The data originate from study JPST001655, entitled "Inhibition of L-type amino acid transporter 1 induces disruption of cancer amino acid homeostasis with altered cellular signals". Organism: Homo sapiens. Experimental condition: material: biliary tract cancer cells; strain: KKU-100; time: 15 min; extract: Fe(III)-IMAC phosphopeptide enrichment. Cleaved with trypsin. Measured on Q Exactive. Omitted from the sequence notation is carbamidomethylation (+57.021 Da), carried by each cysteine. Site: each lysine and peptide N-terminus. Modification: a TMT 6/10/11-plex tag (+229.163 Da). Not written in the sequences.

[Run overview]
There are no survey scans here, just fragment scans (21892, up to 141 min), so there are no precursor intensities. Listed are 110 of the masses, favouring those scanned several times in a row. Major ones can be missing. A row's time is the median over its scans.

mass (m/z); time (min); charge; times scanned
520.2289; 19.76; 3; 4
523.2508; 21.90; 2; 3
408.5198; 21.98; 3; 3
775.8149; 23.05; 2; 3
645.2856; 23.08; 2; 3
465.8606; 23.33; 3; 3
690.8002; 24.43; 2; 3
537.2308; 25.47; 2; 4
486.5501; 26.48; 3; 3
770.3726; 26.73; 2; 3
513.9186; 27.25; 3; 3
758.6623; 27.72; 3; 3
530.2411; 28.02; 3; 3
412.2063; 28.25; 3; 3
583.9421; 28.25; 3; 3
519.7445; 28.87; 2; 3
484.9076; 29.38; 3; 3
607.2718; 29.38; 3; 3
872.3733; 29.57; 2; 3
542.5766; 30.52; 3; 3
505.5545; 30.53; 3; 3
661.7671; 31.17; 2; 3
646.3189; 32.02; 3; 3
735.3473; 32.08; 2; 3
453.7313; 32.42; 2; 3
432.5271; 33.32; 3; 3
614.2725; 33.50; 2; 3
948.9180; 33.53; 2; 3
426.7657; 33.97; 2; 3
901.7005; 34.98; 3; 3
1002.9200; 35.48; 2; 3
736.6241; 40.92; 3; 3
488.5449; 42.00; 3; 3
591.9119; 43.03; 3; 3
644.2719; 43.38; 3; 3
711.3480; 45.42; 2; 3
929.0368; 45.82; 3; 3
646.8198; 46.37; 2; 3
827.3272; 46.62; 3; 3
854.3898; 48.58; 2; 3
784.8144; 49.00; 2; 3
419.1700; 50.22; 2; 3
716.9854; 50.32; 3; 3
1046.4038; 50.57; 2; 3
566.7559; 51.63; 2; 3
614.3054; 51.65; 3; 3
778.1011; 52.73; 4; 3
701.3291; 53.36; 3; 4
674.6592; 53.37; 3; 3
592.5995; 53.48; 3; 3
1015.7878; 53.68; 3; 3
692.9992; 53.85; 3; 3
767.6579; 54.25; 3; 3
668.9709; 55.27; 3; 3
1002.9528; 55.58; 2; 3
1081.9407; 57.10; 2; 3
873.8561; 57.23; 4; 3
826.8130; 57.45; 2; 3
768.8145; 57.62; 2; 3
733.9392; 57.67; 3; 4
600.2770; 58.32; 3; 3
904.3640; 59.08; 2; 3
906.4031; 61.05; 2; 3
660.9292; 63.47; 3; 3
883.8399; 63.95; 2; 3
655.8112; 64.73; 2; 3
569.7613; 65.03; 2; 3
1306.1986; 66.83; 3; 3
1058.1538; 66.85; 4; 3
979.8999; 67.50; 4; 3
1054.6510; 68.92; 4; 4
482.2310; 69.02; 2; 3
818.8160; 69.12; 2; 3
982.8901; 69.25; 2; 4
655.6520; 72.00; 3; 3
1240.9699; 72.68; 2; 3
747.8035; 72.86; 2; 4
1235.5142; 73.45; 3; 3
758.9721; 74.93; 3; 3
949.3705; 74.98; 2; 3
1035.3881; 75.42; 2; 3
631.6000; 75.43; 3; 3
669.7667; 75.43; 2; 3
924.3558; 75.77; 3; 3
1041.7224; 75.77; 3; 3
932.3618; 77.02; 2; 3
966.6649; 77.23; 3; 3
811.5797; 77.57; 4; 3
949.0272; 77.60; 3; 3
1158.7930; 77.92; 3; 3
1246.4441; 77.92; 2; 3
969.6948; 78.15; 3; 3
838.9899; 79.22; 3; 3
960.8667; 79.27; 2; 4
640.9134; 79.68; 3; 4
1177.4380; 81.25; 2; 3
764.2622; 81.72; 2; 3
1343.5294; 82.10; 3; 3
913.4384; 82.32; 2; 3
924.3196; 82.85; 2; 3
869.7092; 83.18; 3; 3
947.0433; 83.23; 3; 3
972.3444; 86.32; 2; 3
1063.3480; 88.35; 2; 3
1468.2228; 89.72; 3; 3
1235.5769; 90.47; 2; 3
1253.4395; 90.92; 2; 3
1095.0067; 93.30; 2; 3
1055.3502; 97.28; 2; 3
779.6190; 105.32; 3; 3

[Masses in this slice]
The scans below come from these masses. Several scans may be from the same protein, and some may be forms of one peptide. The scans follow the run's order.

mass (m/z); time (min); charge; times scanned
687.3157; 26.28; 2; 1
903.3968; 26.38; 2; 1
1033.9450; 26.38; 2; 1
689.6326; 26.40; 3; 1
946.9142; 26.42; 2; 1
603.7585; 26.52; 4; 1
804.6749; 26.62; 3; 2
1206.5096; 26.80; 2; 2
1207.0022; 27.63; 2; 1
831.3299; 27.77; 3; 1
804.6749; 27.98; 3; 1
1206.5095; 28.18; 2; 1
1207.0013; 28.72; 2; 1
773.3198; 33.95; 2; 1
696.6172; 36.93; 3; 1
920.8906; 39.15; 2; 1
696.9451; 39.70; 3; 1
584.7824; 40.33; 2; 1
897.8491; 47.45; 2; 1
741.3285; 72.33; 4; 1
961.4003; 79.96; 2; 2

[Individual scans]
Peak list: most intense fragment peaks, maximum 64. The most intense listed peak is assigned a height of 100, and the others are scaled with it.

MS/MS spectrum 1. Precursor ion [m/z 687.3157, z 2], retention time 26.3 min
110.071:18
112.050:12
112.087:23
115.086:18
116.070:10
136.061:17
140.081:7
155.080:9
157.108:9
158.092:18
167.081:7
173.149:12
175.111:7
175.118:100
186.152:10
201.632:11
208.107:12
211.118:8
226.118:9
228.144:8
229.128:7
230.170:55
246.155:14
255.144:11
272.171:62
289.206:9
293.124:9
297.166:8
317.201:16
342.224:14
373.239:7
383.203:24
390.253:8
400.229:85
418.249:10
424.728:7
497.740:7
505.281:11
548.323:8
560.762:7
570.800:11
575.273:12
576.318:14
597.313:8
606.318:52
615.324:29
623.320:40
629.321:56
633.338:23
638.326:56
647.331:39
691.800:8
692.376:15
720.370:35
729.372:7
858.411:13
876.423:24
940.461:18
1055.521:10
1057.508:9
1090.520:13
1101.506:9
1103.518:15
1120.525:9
Peaks accounted for: 112.087 is imm R-NH3; 155.080 is internal PG; 157.108 is y1-H2O+; 158.092 is y1-NH3+; 175.118 is y1+; 226.118 is internal PGA; 228.144 is y2-H2O+; 229.128 is y2-NH3+; 230.170 is cleaved tag; 246.155 is y2+; 289.206 is a1+; 317.201 is b1+; 383.203 is y4-NH3+; 390.253 is a2+; 400.229 is y4+; 418.249 is b2+; 505.281 is b3+; 548.323 is a4+; 576.318 is b4+; 615.324 is b5-H2O+; 633.338 is b5+; 638.326 is prec-H3PO4++; 692.376 is a6+; 720.370 is b6+; 858.411 is y10-H3PO4+; 876.423 is b8-H3PO4+
First choice: STSAGSSS[+79.9663]PGAR - 0.85 / STSAGSS[+79.9663]SPGAR - 0.10
Protein: Aspartyl/asparaginyl beta-hydroxylase (ASPH, Q12797)

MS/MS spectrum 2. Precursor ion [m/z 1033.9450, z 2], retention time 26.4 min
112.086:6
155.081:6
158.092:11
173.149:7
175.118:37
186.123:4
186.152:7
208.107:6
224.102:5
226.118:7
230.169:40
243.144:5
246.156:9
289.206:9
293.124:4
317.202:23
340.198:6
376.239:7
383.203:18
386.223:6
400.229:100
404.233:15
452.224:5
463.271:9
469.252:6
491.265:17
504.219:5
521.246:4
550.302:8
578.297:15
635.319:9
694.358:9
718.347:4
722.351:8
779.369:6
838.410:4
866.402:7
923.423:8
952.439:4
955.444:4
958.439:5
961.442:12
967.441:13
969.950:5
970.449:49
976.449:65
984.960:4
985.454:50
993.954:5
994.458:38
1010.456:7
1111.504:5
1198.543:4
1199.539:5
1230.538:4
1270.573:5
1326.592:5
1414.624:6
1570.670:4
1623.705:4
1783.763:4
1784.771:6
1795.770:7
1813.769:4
Relative to scan 1, this peptide measures about 693.26 Da heavier. Shared peaks include that scan's b1+, y1+, y2+ and y4+. Shifted by that mass: scan 1's b2+ to 1111.504 (b11+ here), b3+ to 1198.543 (b12+ here), b5+ to 1326.592 (b14+ here).
Peaks accounted for: 112.086 is imm R-NH3; 155.081 is internal PG; 158.092 is y1-NH3+; 175.118 is y1+; 226.118 is internal PGA; 230.169 is cleaved tag; 246.156 is y2+; 289.206 is a1+; 317.202 is b1+; 376.239 is a2+; 383.203 is y4-NH3+; 386.223 is b2-H2O+; 400.229 is y4+; 404.233 is b2+; 463.271 is a3+; 469.252 is y5-H3PO4+; 491.265 is b3+; 550.302 is a4+; 578.297 is b4+; 635.319 is b5+; 694.358 is a6+; 722.351 is b6+; 779.369 is b7+; 838.410 is a8+; 866.402 is b8+; 923.423 is b9+; 984.960 is prec-H3PO4++; 1010.456 is b10+; 1111.504 is b11+; 1198.543 is b12+; 1199.539 is b12+ isotope; 1326.592 is b14+
First choice: SSSSGSGSGSTSAGSSS[+79.9663]PGAR - 0.90 / SSSSGSGSGSTS[+79.9663]AGSSSPGAR - 0.05
Protein: Aspartyl/asparaginyl beta-hydroxylase (ASPH, Q12797)

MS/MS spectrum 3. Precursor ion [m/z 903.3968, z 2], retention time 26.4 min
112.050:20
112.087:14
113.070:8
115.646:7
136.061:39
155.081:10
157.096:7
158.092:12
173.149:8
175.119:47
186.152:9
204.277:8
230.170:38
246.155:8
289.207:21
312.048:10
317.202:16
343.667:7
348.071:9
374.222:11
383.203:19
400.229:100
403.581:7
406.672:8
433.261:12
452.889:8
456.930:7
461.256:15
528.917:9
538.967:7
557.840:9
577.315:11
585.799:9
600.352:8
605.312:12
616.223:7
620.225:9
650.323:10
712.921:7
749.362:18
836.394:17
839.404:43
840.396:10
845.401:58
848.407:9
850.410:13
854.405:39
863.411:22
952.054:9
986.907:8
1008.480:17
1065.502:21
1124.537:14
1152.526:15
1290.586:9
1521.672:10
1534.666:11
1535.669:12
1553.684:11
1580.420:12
Against scan 2, this peptide measures about 261.10 Da lighter. The peaks in common include scan 2's b1+, y1+, y2+ and y4+. Shifted by that mass: that scan's b5+ to 374.222 (b2+ here), b6+ to 461.256 (b3+ here), b8+ to 605.312 (b5+ here), b10+ to 749.362 (b7+ here), b11+ to 850.410 (b8+ here).
Peaks accounted for: 112.087 is imm R-NH3; 155.081 is internal PG; 158.092 is y1-NH3+; 175.119 is y1+; 230.170 is cleaved tag; 246.155 is y2+; 289.207 is a1+; 317.202 is b1+; 374.222 is b2+; 383.203 is y4-NH3+; 400.229 is y4+; 433.261 is a3+; 461.256 is b3+; 577.315 is a5+; 605.312 is b5+; 749.362 is b7+; 850.410 is b8+; 854.405 is prec-H3PO4++; 1008.480 is b10+; 1065.502 is b11+; 1124.537 is a12+; 1152.526 is b12+
First choice: SGSGSGSTSAGSSS[+79.9663]PGAR - 0.90 / SGSGSGSTSAGSS[+79.9663]SPGAR - 0.05
Protein: Aspartyl/asparaginyl beta-hydroxylase (ASPH, Q12797)

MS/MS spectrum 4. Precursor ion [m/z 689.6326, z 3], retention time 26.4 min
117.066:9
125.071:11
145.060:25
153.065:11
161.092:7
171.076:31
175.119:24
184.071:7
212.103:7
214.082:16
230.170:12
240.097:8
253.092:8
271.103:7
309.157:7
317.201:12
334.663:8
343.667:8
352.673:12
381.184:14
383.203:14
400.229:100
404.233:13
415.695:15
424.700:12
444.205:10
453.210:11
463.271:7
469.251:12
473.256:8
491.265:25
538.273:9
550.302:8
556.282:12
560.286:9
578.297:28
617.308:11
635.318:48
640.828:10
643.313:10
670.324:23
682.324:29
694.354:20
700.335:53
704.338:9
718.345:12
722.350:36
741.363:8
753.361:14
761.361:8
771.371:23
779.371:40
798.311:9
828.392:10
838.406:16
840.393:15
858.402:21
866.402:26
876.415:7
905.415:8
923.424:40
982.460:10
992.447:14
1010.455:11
Same neutral mass as scan 2, at another charge and at about the same time. Recurring here: that scan's b5+, b6+, b7+, b8+, b9+, b10+, y1+ and y4+.
Peaks accounted for: 117.066 is internal SG-CO; 145.060 is internal SG; 175.119 is y1+; 230.170 is cleaved tag; 317.201 is b1+; 383.203 is y4-NH3+; 400.229 is y4+; 404.233 is b2+; 463.271 is a3+; 469.251 is y5-H3PO4+; 473.256 is b3-H2O+; 491.265 is b3+; 550.302 is a4+; 556.282 is y6-H3PO4+; 560.286 is b4-H2O+; 578.297 is b4+; 617.308 is b5-H2O+; 635.318 is b5+; 643.313 is y7-H3PO4+; 694.354 is a6+; 700.335 is y8-H3PO4+; 704.338 is b6-H2O+; 722.350 is b6+; 761.361 is b7-H2O+; 771.371 is y9-H3PO4+; 779.371 is b7+; 798.311 is y8+; 838.406 is a8+; 858.402 is y10-H3PO4+; 866.402 is b8+; 905.415 is b9-H2O+; 923.424 is b9+; 982.460 is a10+; 992.447 is b10-H2O+; 1010.455 is b10+
First choice: SSSSGSGSGSTSAGSSS[+79.9663]PGAR - 0.95
Protein: Aspartyl/asparaginyl beta-hydroxylase (ASPH, Q12797)

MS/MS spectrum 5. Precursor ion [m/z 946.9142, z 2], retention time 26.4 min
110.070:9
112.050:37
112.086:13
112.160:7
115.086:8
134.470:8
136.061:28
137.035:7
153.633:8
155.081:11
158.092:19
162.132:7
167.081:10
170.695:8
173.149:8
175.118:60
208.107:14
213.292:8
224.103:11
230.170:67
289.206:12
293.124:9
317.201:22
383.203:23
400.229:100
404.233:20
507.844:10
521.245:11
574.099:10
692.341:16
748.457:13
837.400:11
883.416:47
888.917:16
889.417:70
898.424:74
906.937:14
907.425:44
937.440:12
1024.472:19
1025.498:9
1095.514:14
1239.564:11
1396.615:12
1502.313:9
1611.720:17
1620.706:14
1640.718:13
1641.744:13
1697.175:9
Compared with scan 3, the neutral mass is about 87.03 Da heavier. The peaks in common include scan 3's b1+, y1+ and y4+. Moved by the same mass: scan 3's b5+ to 692.341 (b6+ here), b8+ to 937.440 (b9+ here), b10+ to 1095.514 (b11+ here), b12+ to 1239.564 (b13+ here).
Peaks accounted for: 112.086 is imm R-NH3; 158.092 is y1-NH3+; 175.118 is y1+; 230.170 is cleaved tag; 289.206 is a1+; 317.201 is b1+; 383.203 is y4-NH3+; 400.229 is y4+; 404.233 is b2+; 692.341 is b6+; 937.440 is b9+; 1024.472 is b10+; 1095.514 is b11+; 1239.564 is b13+
First choice: SSGSGSGSTSAGSSS[+79.9663]PGAR - 0.85 / SSGSGSGSTSAGSS[+79.9663]SPGAR - 0.10
Protein: Aspartyl/asparaginyl beta-hydroxylase (ASPH, Q12797)

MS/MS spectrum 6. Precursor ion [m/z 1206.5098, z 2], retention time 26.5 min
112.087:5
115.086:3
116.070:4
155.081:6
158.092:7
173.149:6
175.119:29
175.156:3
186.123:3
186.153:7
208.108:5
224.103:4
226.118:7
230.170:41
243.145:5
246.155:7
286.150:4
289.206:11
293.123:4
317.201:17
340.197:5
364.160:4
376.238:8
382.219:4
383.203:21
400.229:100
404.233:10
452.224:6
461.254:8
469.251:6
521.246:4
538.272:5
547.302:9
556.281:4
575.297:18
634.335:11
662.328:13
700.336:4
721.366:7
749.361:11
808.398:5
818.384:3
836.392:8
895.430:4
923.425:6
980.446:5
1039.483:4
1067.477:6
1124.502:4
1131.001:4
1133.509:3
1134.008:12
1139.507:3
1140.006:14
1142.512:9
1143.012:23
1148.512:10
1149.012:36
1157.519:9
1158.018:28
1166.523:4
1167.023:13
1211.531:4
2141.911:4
Relative to scan 4, this peptide measures about 345.13 Da heavier. Recurring here: that scan's b1+, b2+, y1+ and y4+. Shifted by that mass: that scan's b3+ to 836.392 (b7+ here), b4+ to 923.425 (b8+ here), b5+ to 980.446 (b9+ here), b6+ to 1067.477 (b10+ here), b7+ to 1124.502 (b11+ here).
Peaks accounted for: 112.087 is imm R-NH3; 155.081 is internal PG; 158.092 is y1-NH3+; 175.119 is y1+; 226.118 is internal PGA; 230.170 is cleaved tag; 246.155 is y2+; 286.150 is y3-NH3+; 289.206 is a1+; 317.201 is b1+; 376.238 is a2+; 382.219 is y4-H2O+; 383.203 is y4-NH3+; 400.229 is y4+; 404.233 is b2+; 461.254 is b3+; 469.251 is y5-H3PO4+; 547.302 is a4+; 556.281 is y6-H3PO4+; 575.297 is b4+; 634.335 is a5+; 662.328 is b5+; 700.336 is y8-H3PO4+; 721.366 is a6+; 749.361 is b6+; 808.398 is a7+; 818.384 is b7-H2O+; 836.392 is b7+; 895.430 is a8+; 923.425 is b8+; 980.446 is b9+; 1039.483 is a10+; 1067.477 is b10+; 1124.502 is b11+; 1157.519 is prec-H3PO4++; 1211.531 is b12+
First choice: SSGNSSSSGSGSGSTSAGSSS[+79.9663]PGAR - 0.98
Protein: Aspartyl/asparaginyl beta-hydroxylase (ASPH, Q12797)

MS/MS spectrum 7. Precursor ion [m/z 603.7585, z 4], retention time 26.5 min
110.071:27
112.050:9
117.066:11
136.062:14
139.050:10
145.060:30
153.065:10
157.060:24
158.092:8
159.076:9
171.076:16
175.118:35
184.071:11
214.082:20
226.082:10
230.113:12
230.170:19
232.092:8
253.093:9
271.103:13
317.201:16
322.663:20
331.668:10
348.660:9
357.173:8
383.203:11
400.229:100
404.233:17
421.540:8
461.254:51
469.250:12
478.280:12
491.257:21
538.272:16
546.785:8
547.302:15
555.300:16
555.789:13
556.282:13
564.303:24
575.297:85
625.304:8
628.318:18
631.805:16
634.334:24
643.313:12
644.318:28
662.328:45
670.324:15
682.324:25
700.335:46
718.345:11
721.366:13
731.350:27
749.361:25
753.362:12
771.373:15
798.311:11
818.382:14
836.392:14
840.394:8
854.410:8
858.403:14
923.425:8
The same neutral mass as scan 6, in a different charge state and at about the same time. Shared peaks include that scan's b3+, b4+, b5+, b6+, b7+, b8+, y1+ and y4+.
Peaks accounted for: 117.066 is internal SG-CO; 145.060 is internal SG; 158.092 is y1-NH3+; 159.076 is internal SA; 175.118 is y1+; 214.082 is internal SSG-H2O; 230.170 is cleaved tag; 232.092 is internal SSG; 317.201 is b1+; 383.203 is y4-NH3+; 400.229 is y4+; 404.233 is b2+; 461.254 is b3+; 469.250 is y5-H3PO4+; 547.302 is a4+; 556.282 is y6-H3PO4+; 575.297 is b4+; 634.334 is a5+; 643.313 is y7-H3PO4+; 644.318 is b5-H2O+; 662.328 is b5+; 700.335 is y8-H3PO4+; 721.366 is a6+; 731.350 is b6-H2O+; 749.361 is b6+; 771.373 is y9-H3PO4+; 798.311 is y8+; 818.382 is b7-H2O+; 836.392 is b7+; 858.403 is y10-H3PO4+; 923.425 is b8+
First choice: SSGNSSSSGSGSGSTSAGSSS[+79.9663]PGAR - 0.95
Protein: Aspartyl/asparaginyl beta-hydroxylase (ASPH, Q12797)

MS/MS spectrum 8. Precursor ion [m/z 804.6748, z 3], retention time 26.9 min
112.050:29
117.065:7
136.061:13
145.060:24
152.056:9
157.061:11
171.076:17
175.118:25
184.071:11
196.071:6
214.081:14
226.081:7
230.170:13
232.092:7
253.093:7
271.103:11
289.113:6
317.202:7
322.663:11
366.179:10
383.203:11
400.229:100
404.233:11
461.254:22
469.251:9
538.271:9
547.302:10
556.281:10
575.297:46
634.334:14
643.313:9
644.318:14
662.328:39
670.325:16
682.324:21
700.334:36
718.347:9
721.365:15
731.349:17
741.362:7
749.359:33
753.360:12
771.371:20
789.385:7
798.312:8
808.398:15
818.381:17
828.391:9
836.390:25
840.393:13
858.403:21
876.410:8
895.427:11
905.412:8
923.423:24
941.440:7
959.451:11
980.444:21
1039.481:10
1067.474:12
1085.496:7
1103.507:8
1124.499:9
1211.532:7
Same neutral mass as scan 7, at another charge and at about the same time. Recurring here: scan 7's b4+, b5+, b6+, b7+, b8+, y1+, y4+ and y8+.
Peaks accounted for: 117.065 is internal SG-CO; 145.060 is internal SG; 175.118 is y1+; 214.081 is internal SSG-H2O; 230.170 is cleaved tag; 232.092 is internal SSG; 271.103 is internal NSS-H2O; 289.113 is internal NSS; 317.202 is b1+; 383.203 is y4-NH3+; 400.229 is y4+; 404.233 is b2+; 461.254 is b3+; 469.251 is y5-H3PO4+; 547.302 is a4+; 556.281 is y6-H3PO4+; 575.297 is b4+; 634.334 is a5+; 643.313 is y7-H3PO4+; 644.318 is b5-H2O+; 662.328 is b5+; 700.334 is y8-H3PO4+; 721.365 is a6+; 731.349 is b6-H2O+; 749.359 is b6+; 771.371 is y9-H3PO4+; 798.312 is y8+; 808.398 is a7+; 818.381 is b7-H2O+; 836.390 is b7+; 858.403 is y10-H3PO4+; 895.427 is a8+; 905.412 is b8-H2O+; 923.423 is b8+; 959.451 is y11-H3PO4+; 980.444 is b9+; 1039.481 is a10+; 1067.474 is b10+; 1103.507 is y13-H3PO4+; 1124.499 is b11+; 1211.532 is b12+
First choice: SSGNSSSSGSGSGSTSAGSSS[+79.9663]PGAR - 0.95
Protein: Aspartyl/asparaginyl beta-hydroxylase (ASPH, Q12797)

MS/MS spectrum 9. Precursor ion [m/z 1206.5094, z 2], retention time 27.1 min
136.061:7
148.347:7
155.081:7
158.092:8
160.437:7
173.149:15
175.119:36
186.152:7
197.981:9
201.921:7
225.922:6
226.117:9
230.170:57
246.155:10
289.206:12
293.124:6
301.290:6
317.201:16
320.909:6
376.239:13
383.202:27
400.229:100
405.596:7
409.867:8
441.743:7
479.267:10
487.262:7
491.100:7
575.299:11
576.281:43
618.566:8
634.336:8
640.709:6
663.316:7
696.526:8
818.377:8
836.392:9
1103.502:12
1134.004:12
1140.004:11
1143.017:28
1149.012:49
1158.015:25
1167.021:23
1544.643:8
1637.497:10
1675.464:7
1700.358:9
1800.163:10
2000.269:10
Peaks accounted for: 158.092 is y1-NH3+; 175.119 is y1+; 226.117 is internal PGA; 230.170 is cleaved tag; 246.155 is y2+; 289.206 is a1+; 317.201 is b1+; 376.239 is a2+; 383.202 is y4-NH3+; 400.229 is y4+; 487.262 is y5+; 575.299 is b4+; 818.377 is b7-H2O+; 836.392 is b7+; 1103.502 is y13-H2O+
First choice: SSGNSSSS[+79.9663]GSGSGSTSAGSSSPGAR - 0.15 / SSGNSSSSGSGSGSTSAGSS[+79.9663]SPGAR - 0.15 / SSGNSSSSGSGSGSTS[+79.9663]AGSSSPGAR - 0.10 / SSGNSSSSGSGSGS[+79.9663]TSAGSSSPGAR - 0.10
Protein: Aspartyl/asparaginyl beta-hydroxylase (ASPH, Q12797), if the peptide is right

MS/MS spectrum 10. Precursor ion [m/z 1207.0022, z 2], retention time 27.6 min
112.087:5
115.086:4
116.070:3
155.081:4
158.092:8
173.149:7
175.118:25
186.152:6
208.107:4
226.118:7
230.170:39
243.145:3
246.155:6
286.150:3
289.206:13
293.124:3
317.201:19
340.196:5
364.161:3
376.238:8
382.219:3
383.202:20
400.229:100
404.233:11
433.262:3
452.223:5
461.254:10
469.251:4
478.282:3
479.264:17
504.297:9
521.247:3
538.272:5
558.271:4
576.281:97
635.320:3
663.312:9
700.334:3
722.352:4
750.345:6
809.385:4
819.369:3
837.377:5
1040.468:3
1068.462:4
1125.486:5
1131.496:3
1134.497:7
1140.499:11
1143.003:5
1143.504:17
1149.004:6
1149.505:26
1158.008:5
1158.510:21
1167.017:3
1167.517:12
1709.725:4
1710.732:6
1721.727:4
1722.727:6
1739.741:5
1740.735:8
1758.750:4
Relative to scan 6, this peptide measures about 0.98 Da heavier. Recurring here: scan 6's b1+, b2+, b3+, y1+, y2+ and y4+. Moved by the same mass: that scan's b4+ to 576.281, b5+ to 663.312.
Peaks accounted for: 112.087 is imm R-NH3; 155.081 is internal PG; 158.092 is y1-NH3+; 175.118 is y1+; 226.118 is internal PGA; 230.170 is cleaved tag; 246.155 is y2+; 286.150 is y3-NH3+; 289.206 is a1+; 317.201 is b1+; 376.238 is a2+; 382.219 is y4-H2O+; 383.202 is y4-NH3+; 400.229 is y4+; 404.233 is b2+; 433.262 is a3+; 461.254 is b3+; 469.251 is y5-H2O+; 558.271 is b4-H2O+; 576.281 is b4+; 635.320 is a5+; 663.312 is b5+; 700.334 is y8-H2O+; 819.369 is b7-H3PO4+; 1158.008 is prec-H3PO4++; 1739.741 is y21-H3PO4+; 1740.735 is y21-H3PO4+ isotope
First choice: SSGN[+0.9840]SS[+79.9663]SSGSGSGSTSAGSSSPGAR - 0.90
Protein: Aspartyl/asparaginyl beta-hydroxylase (ASPH, Q12797)

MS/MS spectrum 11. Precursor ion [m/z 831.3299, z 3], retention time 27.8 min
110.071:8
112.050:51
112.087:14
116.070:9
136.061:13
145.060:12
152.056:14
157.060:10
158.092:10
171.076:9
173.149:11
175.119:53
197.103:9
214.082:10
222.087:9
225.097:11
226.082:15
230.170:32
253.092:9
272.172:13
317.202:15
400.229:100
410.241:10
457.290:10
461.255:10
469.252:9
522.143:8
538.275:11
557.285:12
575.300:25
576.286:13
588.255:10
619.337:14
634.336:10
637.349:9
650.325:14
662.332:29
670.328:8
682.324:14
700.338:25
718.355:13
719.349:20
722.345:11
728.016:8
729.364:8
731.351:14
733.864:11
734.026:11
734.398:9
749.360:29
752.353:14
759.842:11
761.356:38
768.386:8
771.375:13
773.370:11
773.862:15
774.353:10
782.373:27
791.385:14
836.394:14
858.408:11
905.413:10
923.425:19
Peaks accounted for: 112.087 is imm R-NH3; 158.092 is y1-NH3+; 175.119 is y1+; 230.170 is cleaved tag; 317.202 is b1+; 400.229 is y4+; 461.255 is b3+; 469.252 is y5-H3PO4+; 557.285 is b4-H2O+; 575.300 is b4+; 634.336 is a5+; 662.332 is b5+; 700.338 is y8-H3PO4+; 731.351 is b6-H2O+; 749.360 is b6+; 771.375 is y9-H3PO4+; 836.394 is b7+; 858.408 is y10-H3PO4+; 905.413 is b8-H2O+; 923.425 is b8+
First choice: SSGNSSSSGSGSGS[+79.9663]TSAGSSS[+79.9663]PGAR - 0.25 / SSGNSSSSGSGSGST[+79.9663]SAGSSS[+79.9663]PGAR - 0.25 / SSGNSSSSGS[+79.9663]GSGSTSAGSSS[+79.9663]PGAR - 0.20 / SSGNSSSSGSGS[+79.9663]GSTSAGSSS[+79.9663]PGAR - 0.15
Protein: Aspartyl/asparaginyl beta-hydroxylase (ASPH, Q12797)

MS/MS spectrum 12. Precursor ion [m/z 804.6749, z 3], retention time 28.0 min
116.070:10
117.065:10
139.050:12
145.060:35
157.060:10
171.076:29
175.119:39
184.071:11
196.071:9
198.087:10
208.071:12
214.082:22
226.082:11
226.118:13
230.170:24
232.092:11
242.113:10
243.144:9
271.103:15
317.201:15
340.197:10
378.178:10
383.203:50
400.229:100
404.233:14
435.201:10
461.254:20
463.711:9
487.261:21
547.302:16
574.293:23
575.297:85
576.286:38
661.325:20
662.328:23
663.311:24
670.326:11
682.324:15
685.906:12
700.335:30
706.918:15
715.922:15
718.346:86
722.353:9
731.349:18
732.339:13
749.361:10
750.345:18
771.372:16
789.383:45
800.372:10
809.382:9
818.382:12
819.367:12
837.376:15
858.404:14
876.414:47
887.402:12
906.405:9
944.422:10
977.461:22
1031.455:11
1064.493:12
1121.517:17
Peaks accounted for: 117.065 is internal SG-CO; 145.060 is internal SG; 175.119 is y1+; 214.082 is internal SGS-H2O; 226.118 is internal PGA; 230.170 is cleaved tag; 232.092 is internal SGS; 242.113 is internal SPG; 317.201 is b1+; 383.203 is y4-NH3+; 400.229 is y4+; 404.233 is b2+; 461.254 is b3+; 487.261 is y5+; 547.302 is a4+; 574.293 is y6+; 575.297 is b4+; 661.325 is y7+; 662.328 is b5+; 700.335 is y8-H2O+; 718.346 is y8+; 731.349 is b6-H2O+; 732.339 is b6-NH3+; 749.361 is b6+; 771.372 is y9-H2O+; 789.383 is y9+; 818.382 is b7-H2O+; 819.367 is b7-NH3+; 858.404 is y10-H2O+; 876.414 is y10+; 977.461 is y11+; 1064.493 is y12+; 1121.517 is y13+
First choice: SSGNSSSS[+79.9663]GSGSGSTSAGSSSPGAR - 0.40 / SSGNSSSSGS[+79.9663]GSGSTSAGSSSPGAR - 0.25 / SSGNSSS[+79.9663]SGSGSGSTSAGSSSPGAR - 0.15 / SSGNSSSSGSGS[+79.9663]GSTSAGSSSPGAR - 0.15
Protein: Aspartyl/asparaginyl beta-hydroxylase (ASPH, Q12797)

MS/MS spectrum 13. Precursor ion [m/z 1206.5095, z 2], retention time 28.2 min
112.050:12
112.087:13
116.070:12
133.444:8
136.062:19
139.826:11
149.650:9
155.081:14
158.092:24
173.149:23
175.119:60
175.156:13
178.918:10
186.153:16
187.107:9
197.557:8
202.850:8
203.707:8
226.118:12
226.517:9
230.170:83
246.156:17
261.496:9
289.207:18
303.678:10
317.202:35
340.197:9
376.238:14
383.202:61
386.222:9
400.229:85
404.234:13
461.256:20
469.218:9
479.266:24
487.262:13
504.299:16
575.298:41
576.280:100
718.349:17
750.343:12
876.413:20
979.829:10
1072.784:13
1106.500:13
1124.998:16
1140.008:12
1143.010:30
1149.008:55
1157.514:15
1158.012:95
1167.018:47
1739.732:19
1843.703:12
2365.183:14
Peaks accounted for: 112.087 is imm R-NH3; 158.092 is y1-NH3+; 175.119 is y1+; 226.118 is internal PGA; 230.170 is cleaved tag; 246.156 is y2+; 289.207 is a1+; 317.202 is b1+; 376.238 is a2+; 383.202 is y4-NH3+; 386.222 is b2-H2O+; 400.229 is y4+; 404.234 is b2+; 461.256 is b3+; 487.262 is y5+; 575.298 is b4+; 718.349 is y8+; 876.413 is y10+; 1157.514 is prec-H3PO4++; 1739.732 is y21-H3PO4+
First choice: SSGNS[+79.9663]SSSGSGSGSTSAGSSSPGAR - 0.35 / SSGNSS[+79.9663]SSGSGSGSTSAGSSSPGAR - 0.25 / SSGNSSS[+79.9663]SGSGSGSTSAGSSSPGAR - 0.10 / SSGNSSSS[+79.9663]GSGSGSTSAGSSSPGAR - 0.05
Protein: Aspartyl/asparaginyl beta-hydroxylase (ASPH, Q12797), if the peptide is right

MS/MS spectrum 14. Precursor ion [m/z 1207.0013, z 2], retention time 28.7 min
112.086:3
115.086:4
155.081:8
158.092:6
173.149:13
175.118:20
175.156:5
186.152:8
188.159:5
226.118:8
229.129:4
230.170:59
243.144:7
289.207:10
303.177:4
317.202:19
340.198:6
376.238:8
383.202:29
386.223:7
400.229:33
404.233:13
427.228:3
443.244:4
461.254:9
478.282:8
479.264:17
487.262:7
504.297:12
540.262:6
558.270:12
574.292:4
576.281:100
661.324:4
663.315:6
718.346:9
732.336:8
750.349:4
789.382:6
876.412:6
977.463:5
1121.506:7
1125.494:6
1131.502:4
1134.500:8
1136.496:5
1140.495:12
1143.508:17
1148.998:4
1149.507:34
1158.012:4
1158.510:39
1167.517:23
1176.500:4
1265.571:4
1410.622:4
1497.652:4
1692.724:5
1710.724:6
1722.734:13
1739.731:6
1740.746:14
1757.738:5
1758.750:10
Same precursor as scan 10. A modification may sit on another residue here, which would move the fragments between the two sites. Recurring here: scan 10's b1+, y1+ and y4+.
Peaks accounted for: 112.086 is imm R-NH3; 158.092 is y1-NH3+; 175.118 is y1+; 226.118 is internal PGA; 229.129 is y2-NH3+; 230.170 is cleaved tag; 289.207 is a1+; 303.177 is y3+; 317.202 is b1+; 383.202 is y4-NH3+; 386.223 is b2-H3PO4+; 400.229 is y4+; 443.244 is b3-H3PO4+; 487.262 is y5+; 558.270 is b4-H3PO4+; 574.292 is y6+; 661.324 is y7+; 718.346 is y8+; 732.336 is b6-H3PO4+; 789.382 is y9+; 876.412 is y10+; 977.463 is y11+; 1121.506 is y13+; 1158.012 is prec-H3PO4++; 1265.571 is y15+; 1739.731 is y21-H2O+; 1757.738 is y21+
First choice: SS[+79.9663]GN[+0.9840]SSSSGSGSGSTSAGSSSPGAR - 0.85
Protein: Aspartyl/asparaginyl beta-hydroxylase (ASPH, Q12797)

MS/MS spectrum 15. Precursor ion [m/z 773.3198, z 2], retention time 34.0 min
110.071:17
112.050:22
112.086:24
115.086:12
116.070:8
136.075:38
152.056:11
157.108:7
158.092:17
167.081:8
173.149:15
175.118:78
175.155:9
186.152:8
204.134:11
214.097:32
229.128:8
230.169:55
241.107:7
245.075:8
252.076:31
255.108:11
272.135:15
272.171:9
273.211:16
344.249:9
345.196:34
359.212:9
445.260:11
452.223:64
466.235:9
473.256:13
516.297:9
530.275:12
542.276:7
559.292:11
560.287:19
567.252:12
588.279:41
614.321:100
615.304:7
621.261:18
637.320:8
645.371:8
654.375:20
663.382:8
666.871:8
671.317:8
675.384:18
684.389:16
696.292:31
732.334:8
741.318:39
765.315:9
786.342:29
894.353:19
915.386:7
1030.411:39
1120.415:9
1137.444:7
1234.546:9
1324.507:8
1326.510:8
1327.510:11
Peaks accounted for: 112.086 is imm R-NH3; 136.075 is imm Y; 157.108 is y1-H2O+; 158.092 is y1-NH3+; 175.118 is y1+; 230.169 is cleaved tag; 272.135 is y2-NH3+; 345.196 is b1+; 445.260 is a2+; 452.223 is y3+; 473.256 is b2+; 560.287 is a3+; 567.252 is y4+; 588.279 is b3+; 671.317 is b4-CH4SO+; 696.292 is y5+; 741.318 is prec-CH4SO++; 786.342 is b5-CH4SO+; 894.353 is y7-CH4SO+; 915.386 is b6-CH4SO+; 1030.411 is b7-CH4SO+; 1137.444 is y9-CH4SO+
First choice: DQDM[+15.9949]DEDYNR - 0.99
Protein: YLP motif-containing protein 1 (YLPM1, P49750)

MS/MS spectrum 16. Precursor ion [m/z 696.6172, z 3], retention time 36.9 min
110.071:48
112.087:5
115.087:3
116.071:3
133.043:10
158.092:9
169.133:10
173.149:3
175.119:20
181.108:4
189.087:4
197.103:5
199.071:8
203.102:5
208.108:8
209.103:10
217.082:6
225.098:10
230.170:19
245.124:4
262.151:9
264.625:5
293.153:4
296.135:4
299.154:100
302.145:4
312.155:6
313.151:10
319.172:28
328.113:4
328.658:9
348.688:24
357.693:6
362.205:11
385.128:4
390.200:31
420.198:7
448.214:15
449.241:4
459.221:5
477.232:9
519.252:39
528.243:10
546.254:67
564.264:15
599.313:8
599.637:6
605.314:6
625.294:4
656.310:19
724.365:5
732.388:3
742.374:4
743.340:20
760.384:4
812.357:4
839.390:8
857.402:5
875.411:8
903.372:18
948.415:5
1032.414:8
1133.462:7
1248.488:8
Peaks accounted for: 110.071 is imm H; 112.087 is imm R-NH3; 133.043 is imm C(cam); 158.092 is y1-NH3+; 175.119 is y1+; 181.108 is internal HA-CO; 189.087 is internal DT-CO; 197.103 is internal SH-CO; 199.071 is internal DT-H2O; 209.103 is internal HA; 217.082 is internal DT; 225.098 is internal SH; 230.170 is cleaved tag; 245.124 is y2-NH3+; 262.151 is y2+; 296.135 is internal SHA; 302.145 is y3-NH3+; 312.155 is internal PVD; 319.172 is y3+; 328.658 is y6++; 362.205 is a1+; 385.128 is internal CSH; 390.200 is b1+; 448.214 is y4+; 449.241 is a2+; 459.221 is b2-H2O+; 477.232 is b2+; 519.252 is y5+; 546.254 is b3-H3PO4+; 656.310 is y6+; 742.374 is b5-H3PO4+; 743.340 is y7+; 857.402 is b6-H3PO4+; 903.372 is y8+; 1032.414 is y9+; 1133.462 is y10+; 1248.488 is y11+
First choice: CSS[+79.9663]PVDTECSHAEGSR - 0.85 / CSSPVDT[+79.9663]ECSHAEGSR - 0.10
Protein: Serine/threonine-protein phosphatase 6 regulatory subunit 2 (PPP6R2, O75170)

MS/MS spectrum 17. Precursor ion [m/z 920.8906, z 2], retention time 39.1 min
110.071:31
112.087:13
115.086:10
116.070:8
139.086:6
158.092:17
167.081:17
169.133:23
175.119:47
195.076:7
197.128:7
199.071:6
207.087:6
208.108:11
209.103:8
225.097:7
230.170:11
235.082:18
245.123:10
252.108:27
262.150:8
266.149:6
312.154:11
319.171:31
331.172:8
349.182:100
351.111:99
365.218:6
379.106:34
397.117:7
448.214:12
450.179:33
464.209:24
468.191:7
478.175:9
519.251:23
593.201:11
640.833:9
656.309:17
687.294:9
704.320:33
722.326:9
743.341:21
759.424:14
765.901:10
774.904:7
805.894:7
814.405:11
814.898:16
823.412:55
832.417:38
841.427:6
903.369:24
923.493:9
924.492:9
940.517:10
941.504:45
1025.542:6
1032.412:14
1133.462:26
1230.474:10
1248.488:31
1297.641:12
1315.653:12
Relative to scan 16, the neutral mass is about 247.06 Da lighter. Recurring here: scan 16's y4+, y5+, y6+, y7+, y8+, y9+, y10+ and y11+.
Peaks accounted for: 110.071 is imm H; 112.087 is imm R-NH3; 158.092 is y1-NH3+; 175.119 is y1+; 230.170 is cleaved tag; 245.123 is y2-NH3+; 262.150 is y2+; 312.154 is internal PVD; 319.171 is y3+; 448.214 is y4+; 519.251 is y5+; 656.309 is y6+; 743.341 is y7+; 903.369 is y8+; 1032.412 is y9+; 1133.462 is y10+; 1230.474 is y11-H2O+; 1248.488 is y11+
First choice: S[+79.9663]PVDTECSHAEGSR - 0.99
Protein: Serine/threonine-protein phosphatase 6 regulatory subunit 2 (PPP6R2, O75170)

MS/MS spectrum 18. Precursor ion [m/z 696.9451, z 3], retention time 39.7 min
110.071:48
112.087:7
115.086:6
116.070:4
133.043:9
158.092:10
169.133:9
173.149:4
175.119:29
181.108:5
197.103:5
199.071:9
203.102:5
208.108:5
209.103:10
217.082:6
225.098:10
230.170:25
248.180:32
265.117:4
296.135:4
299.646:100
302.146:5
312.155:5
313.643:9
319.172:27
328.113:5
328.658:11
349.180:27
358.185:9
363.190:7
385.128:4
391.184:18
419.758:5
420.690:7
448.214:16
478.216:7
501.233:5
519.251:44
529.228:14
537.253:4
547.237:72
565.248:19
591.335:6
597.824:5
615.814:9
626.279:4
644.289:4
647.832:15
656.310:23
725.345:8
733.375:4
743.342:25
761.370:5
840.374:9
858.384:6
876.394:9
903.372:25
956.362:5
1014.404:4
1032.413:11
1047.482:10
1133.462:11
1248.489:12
Peaks accounted for: 110.071 is imm H; 112.087 is imm R-NH3; 133.043 is imm C(cam); 158.092 is y1-NH3+; 175.119 is y1+; 230.170 is cleaved tag; 296.135 is internal SHA; 302.146 is y3-NH3+; 312.155 is internal PVD; 319.172 is y3+; 328.658 is y6++; 385.128 is internal CSH; 448.214 is y4+; 519.251 is y5+; 656.310 is y6+; 743.342 is y7+; 903.372 is y8+; 1014.404 is y9-H2O+; 1032.413 is y9+; 1133.462 is y10+; 1248.489 is y11+
First choice: CSS[+79.9663]PVDTECSHAEGSR with an M+1 precursor - 0.65 / CS[+79.9663]SPVDTECSHAEGSR with an M+1 precursor - 0.25
Protein: Serine/threonine-protein phosphatase 6 regulatory subunit 2 (PPP6R2, O75170)

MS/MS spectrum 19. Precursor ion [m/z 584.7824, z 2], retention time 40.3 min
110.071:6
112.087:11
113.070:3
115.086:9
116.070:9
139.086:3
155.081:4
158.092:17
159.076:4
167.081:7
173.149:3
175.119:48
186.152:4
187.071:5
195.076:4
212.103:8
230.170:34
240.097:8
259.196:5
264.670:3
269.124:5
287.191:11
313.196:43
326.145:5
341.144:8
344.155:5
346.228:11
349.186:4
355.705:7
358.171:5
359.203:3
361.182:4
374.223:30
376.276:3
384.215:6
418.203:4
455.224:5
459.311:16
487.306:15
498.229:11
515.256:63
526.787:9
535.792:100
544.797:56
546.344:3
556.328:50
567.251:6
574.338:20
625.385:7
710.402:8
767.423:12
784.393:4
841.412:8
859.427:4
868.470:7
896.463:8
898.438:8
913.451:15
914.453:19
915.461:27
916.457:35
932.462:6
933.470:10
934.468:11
Peaks accounted for: 112.087 is imm R-NH3; 155.081 is internal PG; 158.092 is y1-NH3+; 159.076 is internal GE-CO; 175.119 is y1+; 187.071 is internal GE; 212.103 is internal PGG; 230.170 is cleaved tag; 259.196 is a1+; 287.191 is b1+; 341.144 is internal PGGE; 344.155 is y3-NH3+; 346.228 is a2+; 349.186 is y7-H3PO4++; 361.182 is y3+; 374.223 is b2+; 418.203 is y4+; 459.311 is a3+; 487.306 is b3+; 498.229 is y5-NH3+; 515.256 is y5+; 535.792 is prec-H3PO4++; 556.328 is b4-H3PO4+; 710.402 is b6-H3PO4+; 767.423 is b7-H3PO4+; 784.393 is y8-H3PO4+; 896.463 is b8-H3PO4+
First choice: GSLS[+79.9663]PGGER - 0.99
Protein: Histone-lysine N-methyltransferase SETD5 (SETD5, Q9C0A6)

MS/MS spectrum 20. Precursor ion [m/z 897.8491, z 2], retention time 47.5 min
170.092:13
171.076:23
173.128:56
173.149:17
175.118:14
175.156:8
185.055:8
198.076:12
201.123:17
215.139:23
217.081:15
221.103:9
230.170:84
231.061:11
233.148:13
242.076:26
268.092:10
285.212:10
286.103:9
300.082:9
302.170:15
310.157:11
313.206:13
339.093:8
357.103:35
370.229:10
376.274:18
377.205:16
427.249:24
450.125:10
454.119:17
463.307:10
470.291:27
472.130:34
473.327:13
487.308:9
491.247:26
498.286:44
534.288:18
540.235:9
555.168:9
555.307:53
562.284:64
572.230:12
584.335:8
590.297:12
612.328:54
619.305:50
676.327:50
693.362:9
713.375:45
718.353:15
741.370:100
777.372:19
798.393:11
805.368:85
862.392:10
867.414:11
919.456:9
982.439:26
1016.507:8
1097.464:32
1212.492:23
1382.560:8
Peaks accounted for: 215.139 is y2-H2O+; 230.170 is cleaved tag; 233.148 is y2+; 302.170 is y3-H2O+; 370.229 is b2-CH4SO+; 377.205 is b1+; 427.249 is b3-CH4SO+; 491.247 is b3+; 498.286 is b4-CH4SO+; 534.288 is a4+; 555.307 is b5-CH4SO+; 562.284 is b4+; 612.328 is b6-CH4SO+; 619.305 is b5+; 676.327 is b6+; 741.370 is b7-CH4SO+; 777.372 is a7+; 798.393 is b8-CH4SO+; 805.368 is b7+; 862.392 is b8+
First choice: M[+15.9949]GGAGGEGS[+79.9663]DDDTSLT - 0.50 / M[+15.9949]GGAGGEGSDDDTS[+79.9663]LT - 0.35 / M[+15.9949]GGAGGEGSDDDT[+79.9663]SLT - 0.10
Protein: START domain-containing protein 10 (STARD10, Q9Y365)

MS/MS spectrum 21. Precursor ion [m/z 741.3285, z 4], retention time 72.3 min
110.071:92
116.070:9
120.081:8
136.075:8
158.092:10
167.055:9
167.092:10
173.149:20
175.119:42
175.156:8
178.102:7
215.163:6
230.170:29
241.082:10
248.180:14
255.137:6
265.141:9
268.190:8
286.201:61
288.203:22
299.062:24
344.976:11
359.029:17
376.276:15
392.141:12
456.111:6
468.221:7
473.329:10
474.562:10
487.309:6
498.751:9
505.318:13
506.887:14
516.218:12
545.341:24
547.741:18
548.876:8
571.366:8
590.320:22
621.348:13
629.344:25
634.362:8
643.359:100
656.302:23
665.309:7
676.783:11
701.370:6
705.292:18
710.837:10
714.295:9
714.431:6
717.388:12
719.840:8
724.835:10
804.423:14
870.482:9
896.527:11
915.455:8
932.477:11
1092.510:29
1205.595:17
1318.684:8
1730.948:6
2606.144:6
Peaks accounted for: 110.071 is imm H; 158.092 is y1-NH3+; 175.119 is y1+; 230.170 is cleaved tag; 545.341 is y5+; 547.741 is b7-H3PO4++; 548.876 is b11+++; 676.783 is b9-H3PO4++; 705.292 is b10-H3PO4++; 717.388 is y7+; 804.423 is y8+; 915.455 is y9-NH3+; 932.477 is y9+; 1092.510 is y10+; 1205.595 is y11+; 1318.684 is y12+
First choice: T[+79.9663]RS[+79.9663]VEDDEEGHLICQSGDVLSAR - 0.99
Protein: Dual specificity protein kinase CLK1 (CLK1, P49759)

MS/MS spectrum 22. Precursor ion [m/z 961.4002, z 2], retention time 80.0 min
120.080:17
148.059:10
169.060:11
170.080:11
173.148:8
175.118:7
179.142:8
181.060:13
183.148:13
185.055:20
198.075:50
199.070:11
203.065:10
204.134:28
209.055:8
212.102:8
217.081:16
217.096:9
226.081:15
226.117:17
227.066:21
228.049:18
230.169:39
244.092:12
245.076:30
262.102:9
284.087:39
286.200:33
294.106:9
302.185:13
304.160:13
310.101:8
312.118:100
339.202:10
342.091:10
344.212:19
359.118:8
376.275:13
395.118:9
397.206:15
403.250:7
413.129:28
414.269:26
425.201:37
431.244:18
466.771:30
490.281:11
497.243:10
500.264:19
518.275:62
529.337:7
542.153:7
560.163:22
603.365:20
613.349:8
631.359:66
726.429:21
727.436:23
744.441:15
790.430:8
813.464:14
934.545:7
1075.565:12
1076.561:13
Peaks accounted for: 120.080 is imm F; 148.059 is y1+; 230.169 is cleaved tag; 244.092 is y2-H2O+; 245.076 is y2-NH3+; 262.102 is y2+; 344.212 is b1+; 359.118 is internal DNE; 403.250 is a2+; 431.244 is b2+; 490.281 is a3+; 500.264 is b3-H2O+; 518.275 is b3+; 603.365 is a4+; 613.349 is b4-H2O+; 631.359 is b4+; 726.429 is b5-H2O+; 744.441 is b5+; 813.464 is b6-H3PO4+; 1075.565 is b8-H3PO4+; 1076.561 is b8-H3PO4+ isotope
First choice: NSSLLS[+79.9663]FDNEDENE - 0.99
Protein: Uncharacterized protein KIAA1143 (KIAA1143, Q96AT1)

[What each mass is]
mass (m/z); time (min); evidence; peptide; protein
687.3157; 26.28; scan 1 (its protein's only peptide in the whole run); STSAGSSS[+79.9663]PGAR (site uncertain); ASPH (rests on one peptide)
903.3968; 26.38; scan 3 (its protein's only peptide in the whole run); SGSGSGSTSAGSSS[+79.9663]PGAR (site uncertain); ASPH (rests on one peptide)
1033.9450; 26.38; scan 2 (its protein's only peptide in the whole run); SSSSGSGSGSTSAGSSS[+79.9663]PGAR (site uncertain); ASPH (rests on one peptide)
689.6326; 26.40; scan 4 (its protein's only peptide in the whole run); SSSSGSGSGSTSAGSSS[+79.9663]PGAR; ASPH (rests on one peptide)
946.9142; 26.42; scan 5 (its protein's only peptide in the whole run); SSGSGSGSTSAGSSS[+79.9663]PGAR (site uncertain); ASPH (rests on one peptide)
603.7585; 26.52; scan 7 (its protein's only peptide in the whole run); SSGNSSSSGSGSGSTSAGSSS[+79.9663]PGAR; ASPH (rests on one peptide)
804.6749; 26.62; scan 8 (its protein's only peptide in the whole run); SSGNSSSSGSGSGSTSAGSSS[+79.9663]PGAR; ASPH (rests on one peptide)
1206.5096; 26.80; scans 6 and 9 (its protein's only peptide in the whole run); SSGNSSSSGSGSGSTSAGSSS[+79.9663]PGAR; ASPH (rests on one peptide)
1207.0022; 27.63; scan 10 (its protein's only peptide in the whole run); SSGN[+0.9840]SS[+79.9663]SSGSGSGSTSAGSSSPGAR; ASPH (rests on one peptide)
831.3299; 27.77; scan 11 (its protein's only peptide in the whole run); SSGNSSSSGSGSGS[+79.9663]TSAGSSS[+79.9663]PGAR (site uncertain); ASPH (rests on one peptide)
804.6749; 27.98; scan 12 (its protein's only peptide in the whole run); SSGNSSSS[+79.9663]GSGSGSTSAGSSSPGAR (site uncertain); ASPH (rests on one peptide)
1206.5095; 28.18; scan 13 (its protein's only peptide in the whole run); SSGNS[+79.9663]SSSGSGSGSTSAGSSSPGAR (only a guess); ASPH, if the peptide is right (rests on one peptide)
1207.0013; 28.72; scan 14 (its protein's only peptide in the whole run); SS[+79.9663]GN[+0.9840]SSSSGSGSGSTSAGSSSPGAR; ASPH (rests on one peptide)
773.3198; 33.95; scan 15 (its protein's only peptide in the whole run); DQDM[+15.9949]DEDYNR; YLPM1 (rests on one peptide)
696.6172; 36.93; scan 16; CSS[+79.9663]PVDTECSHAEGSR (site uncertain); PPP6R2
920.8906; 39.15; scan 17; S[+79.9663]PVDTECSHAEGSR; PPP6R2
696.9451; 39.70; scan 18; CSS[+79.9663]PVDTECSHAEGSR with an M+1 precursor (site uncertain); PPP6R2
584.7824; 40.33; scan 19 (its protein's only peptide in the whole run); GSLS[+79.9663]PGGER; SETD5 (rests on one peptide)
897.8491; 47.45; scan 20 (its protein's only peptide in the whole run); M[+15.9949]GGAGGEGS[+79.9663]DDDTSLT (site uncertain); STARD10 (rests on one peptide)
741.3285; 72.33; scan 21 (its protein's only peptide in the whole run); T[+79.9663]RS[+79.9663]VEDDEEGHLICQSGDVLSAR; CLK1 (rests on one peptide)
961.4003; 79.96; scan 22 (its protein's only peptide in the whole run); NSSLLS[+79.9663]FDNEDENE; KIAA1143 (rests on one peptide)

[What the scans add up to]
- Scans 1, 2, 3, 4, 5, 6, 7, 8, 10, 11, 12 and 14: 5 peptides of Aspartyl/asparaginyl beta-hydroxylase (ASPH, Q12797). These scans cover residues 9-33 of its 758 residues. Scans 9 and 13 may belong here too.
- Scans 16, 17 and 18: 2 peptides of Serine/threonine-protein phosphatase 6 regulatory subunit 2 (PPP6R2, O75170). These scans cover residues 769-784 of its 966 residues.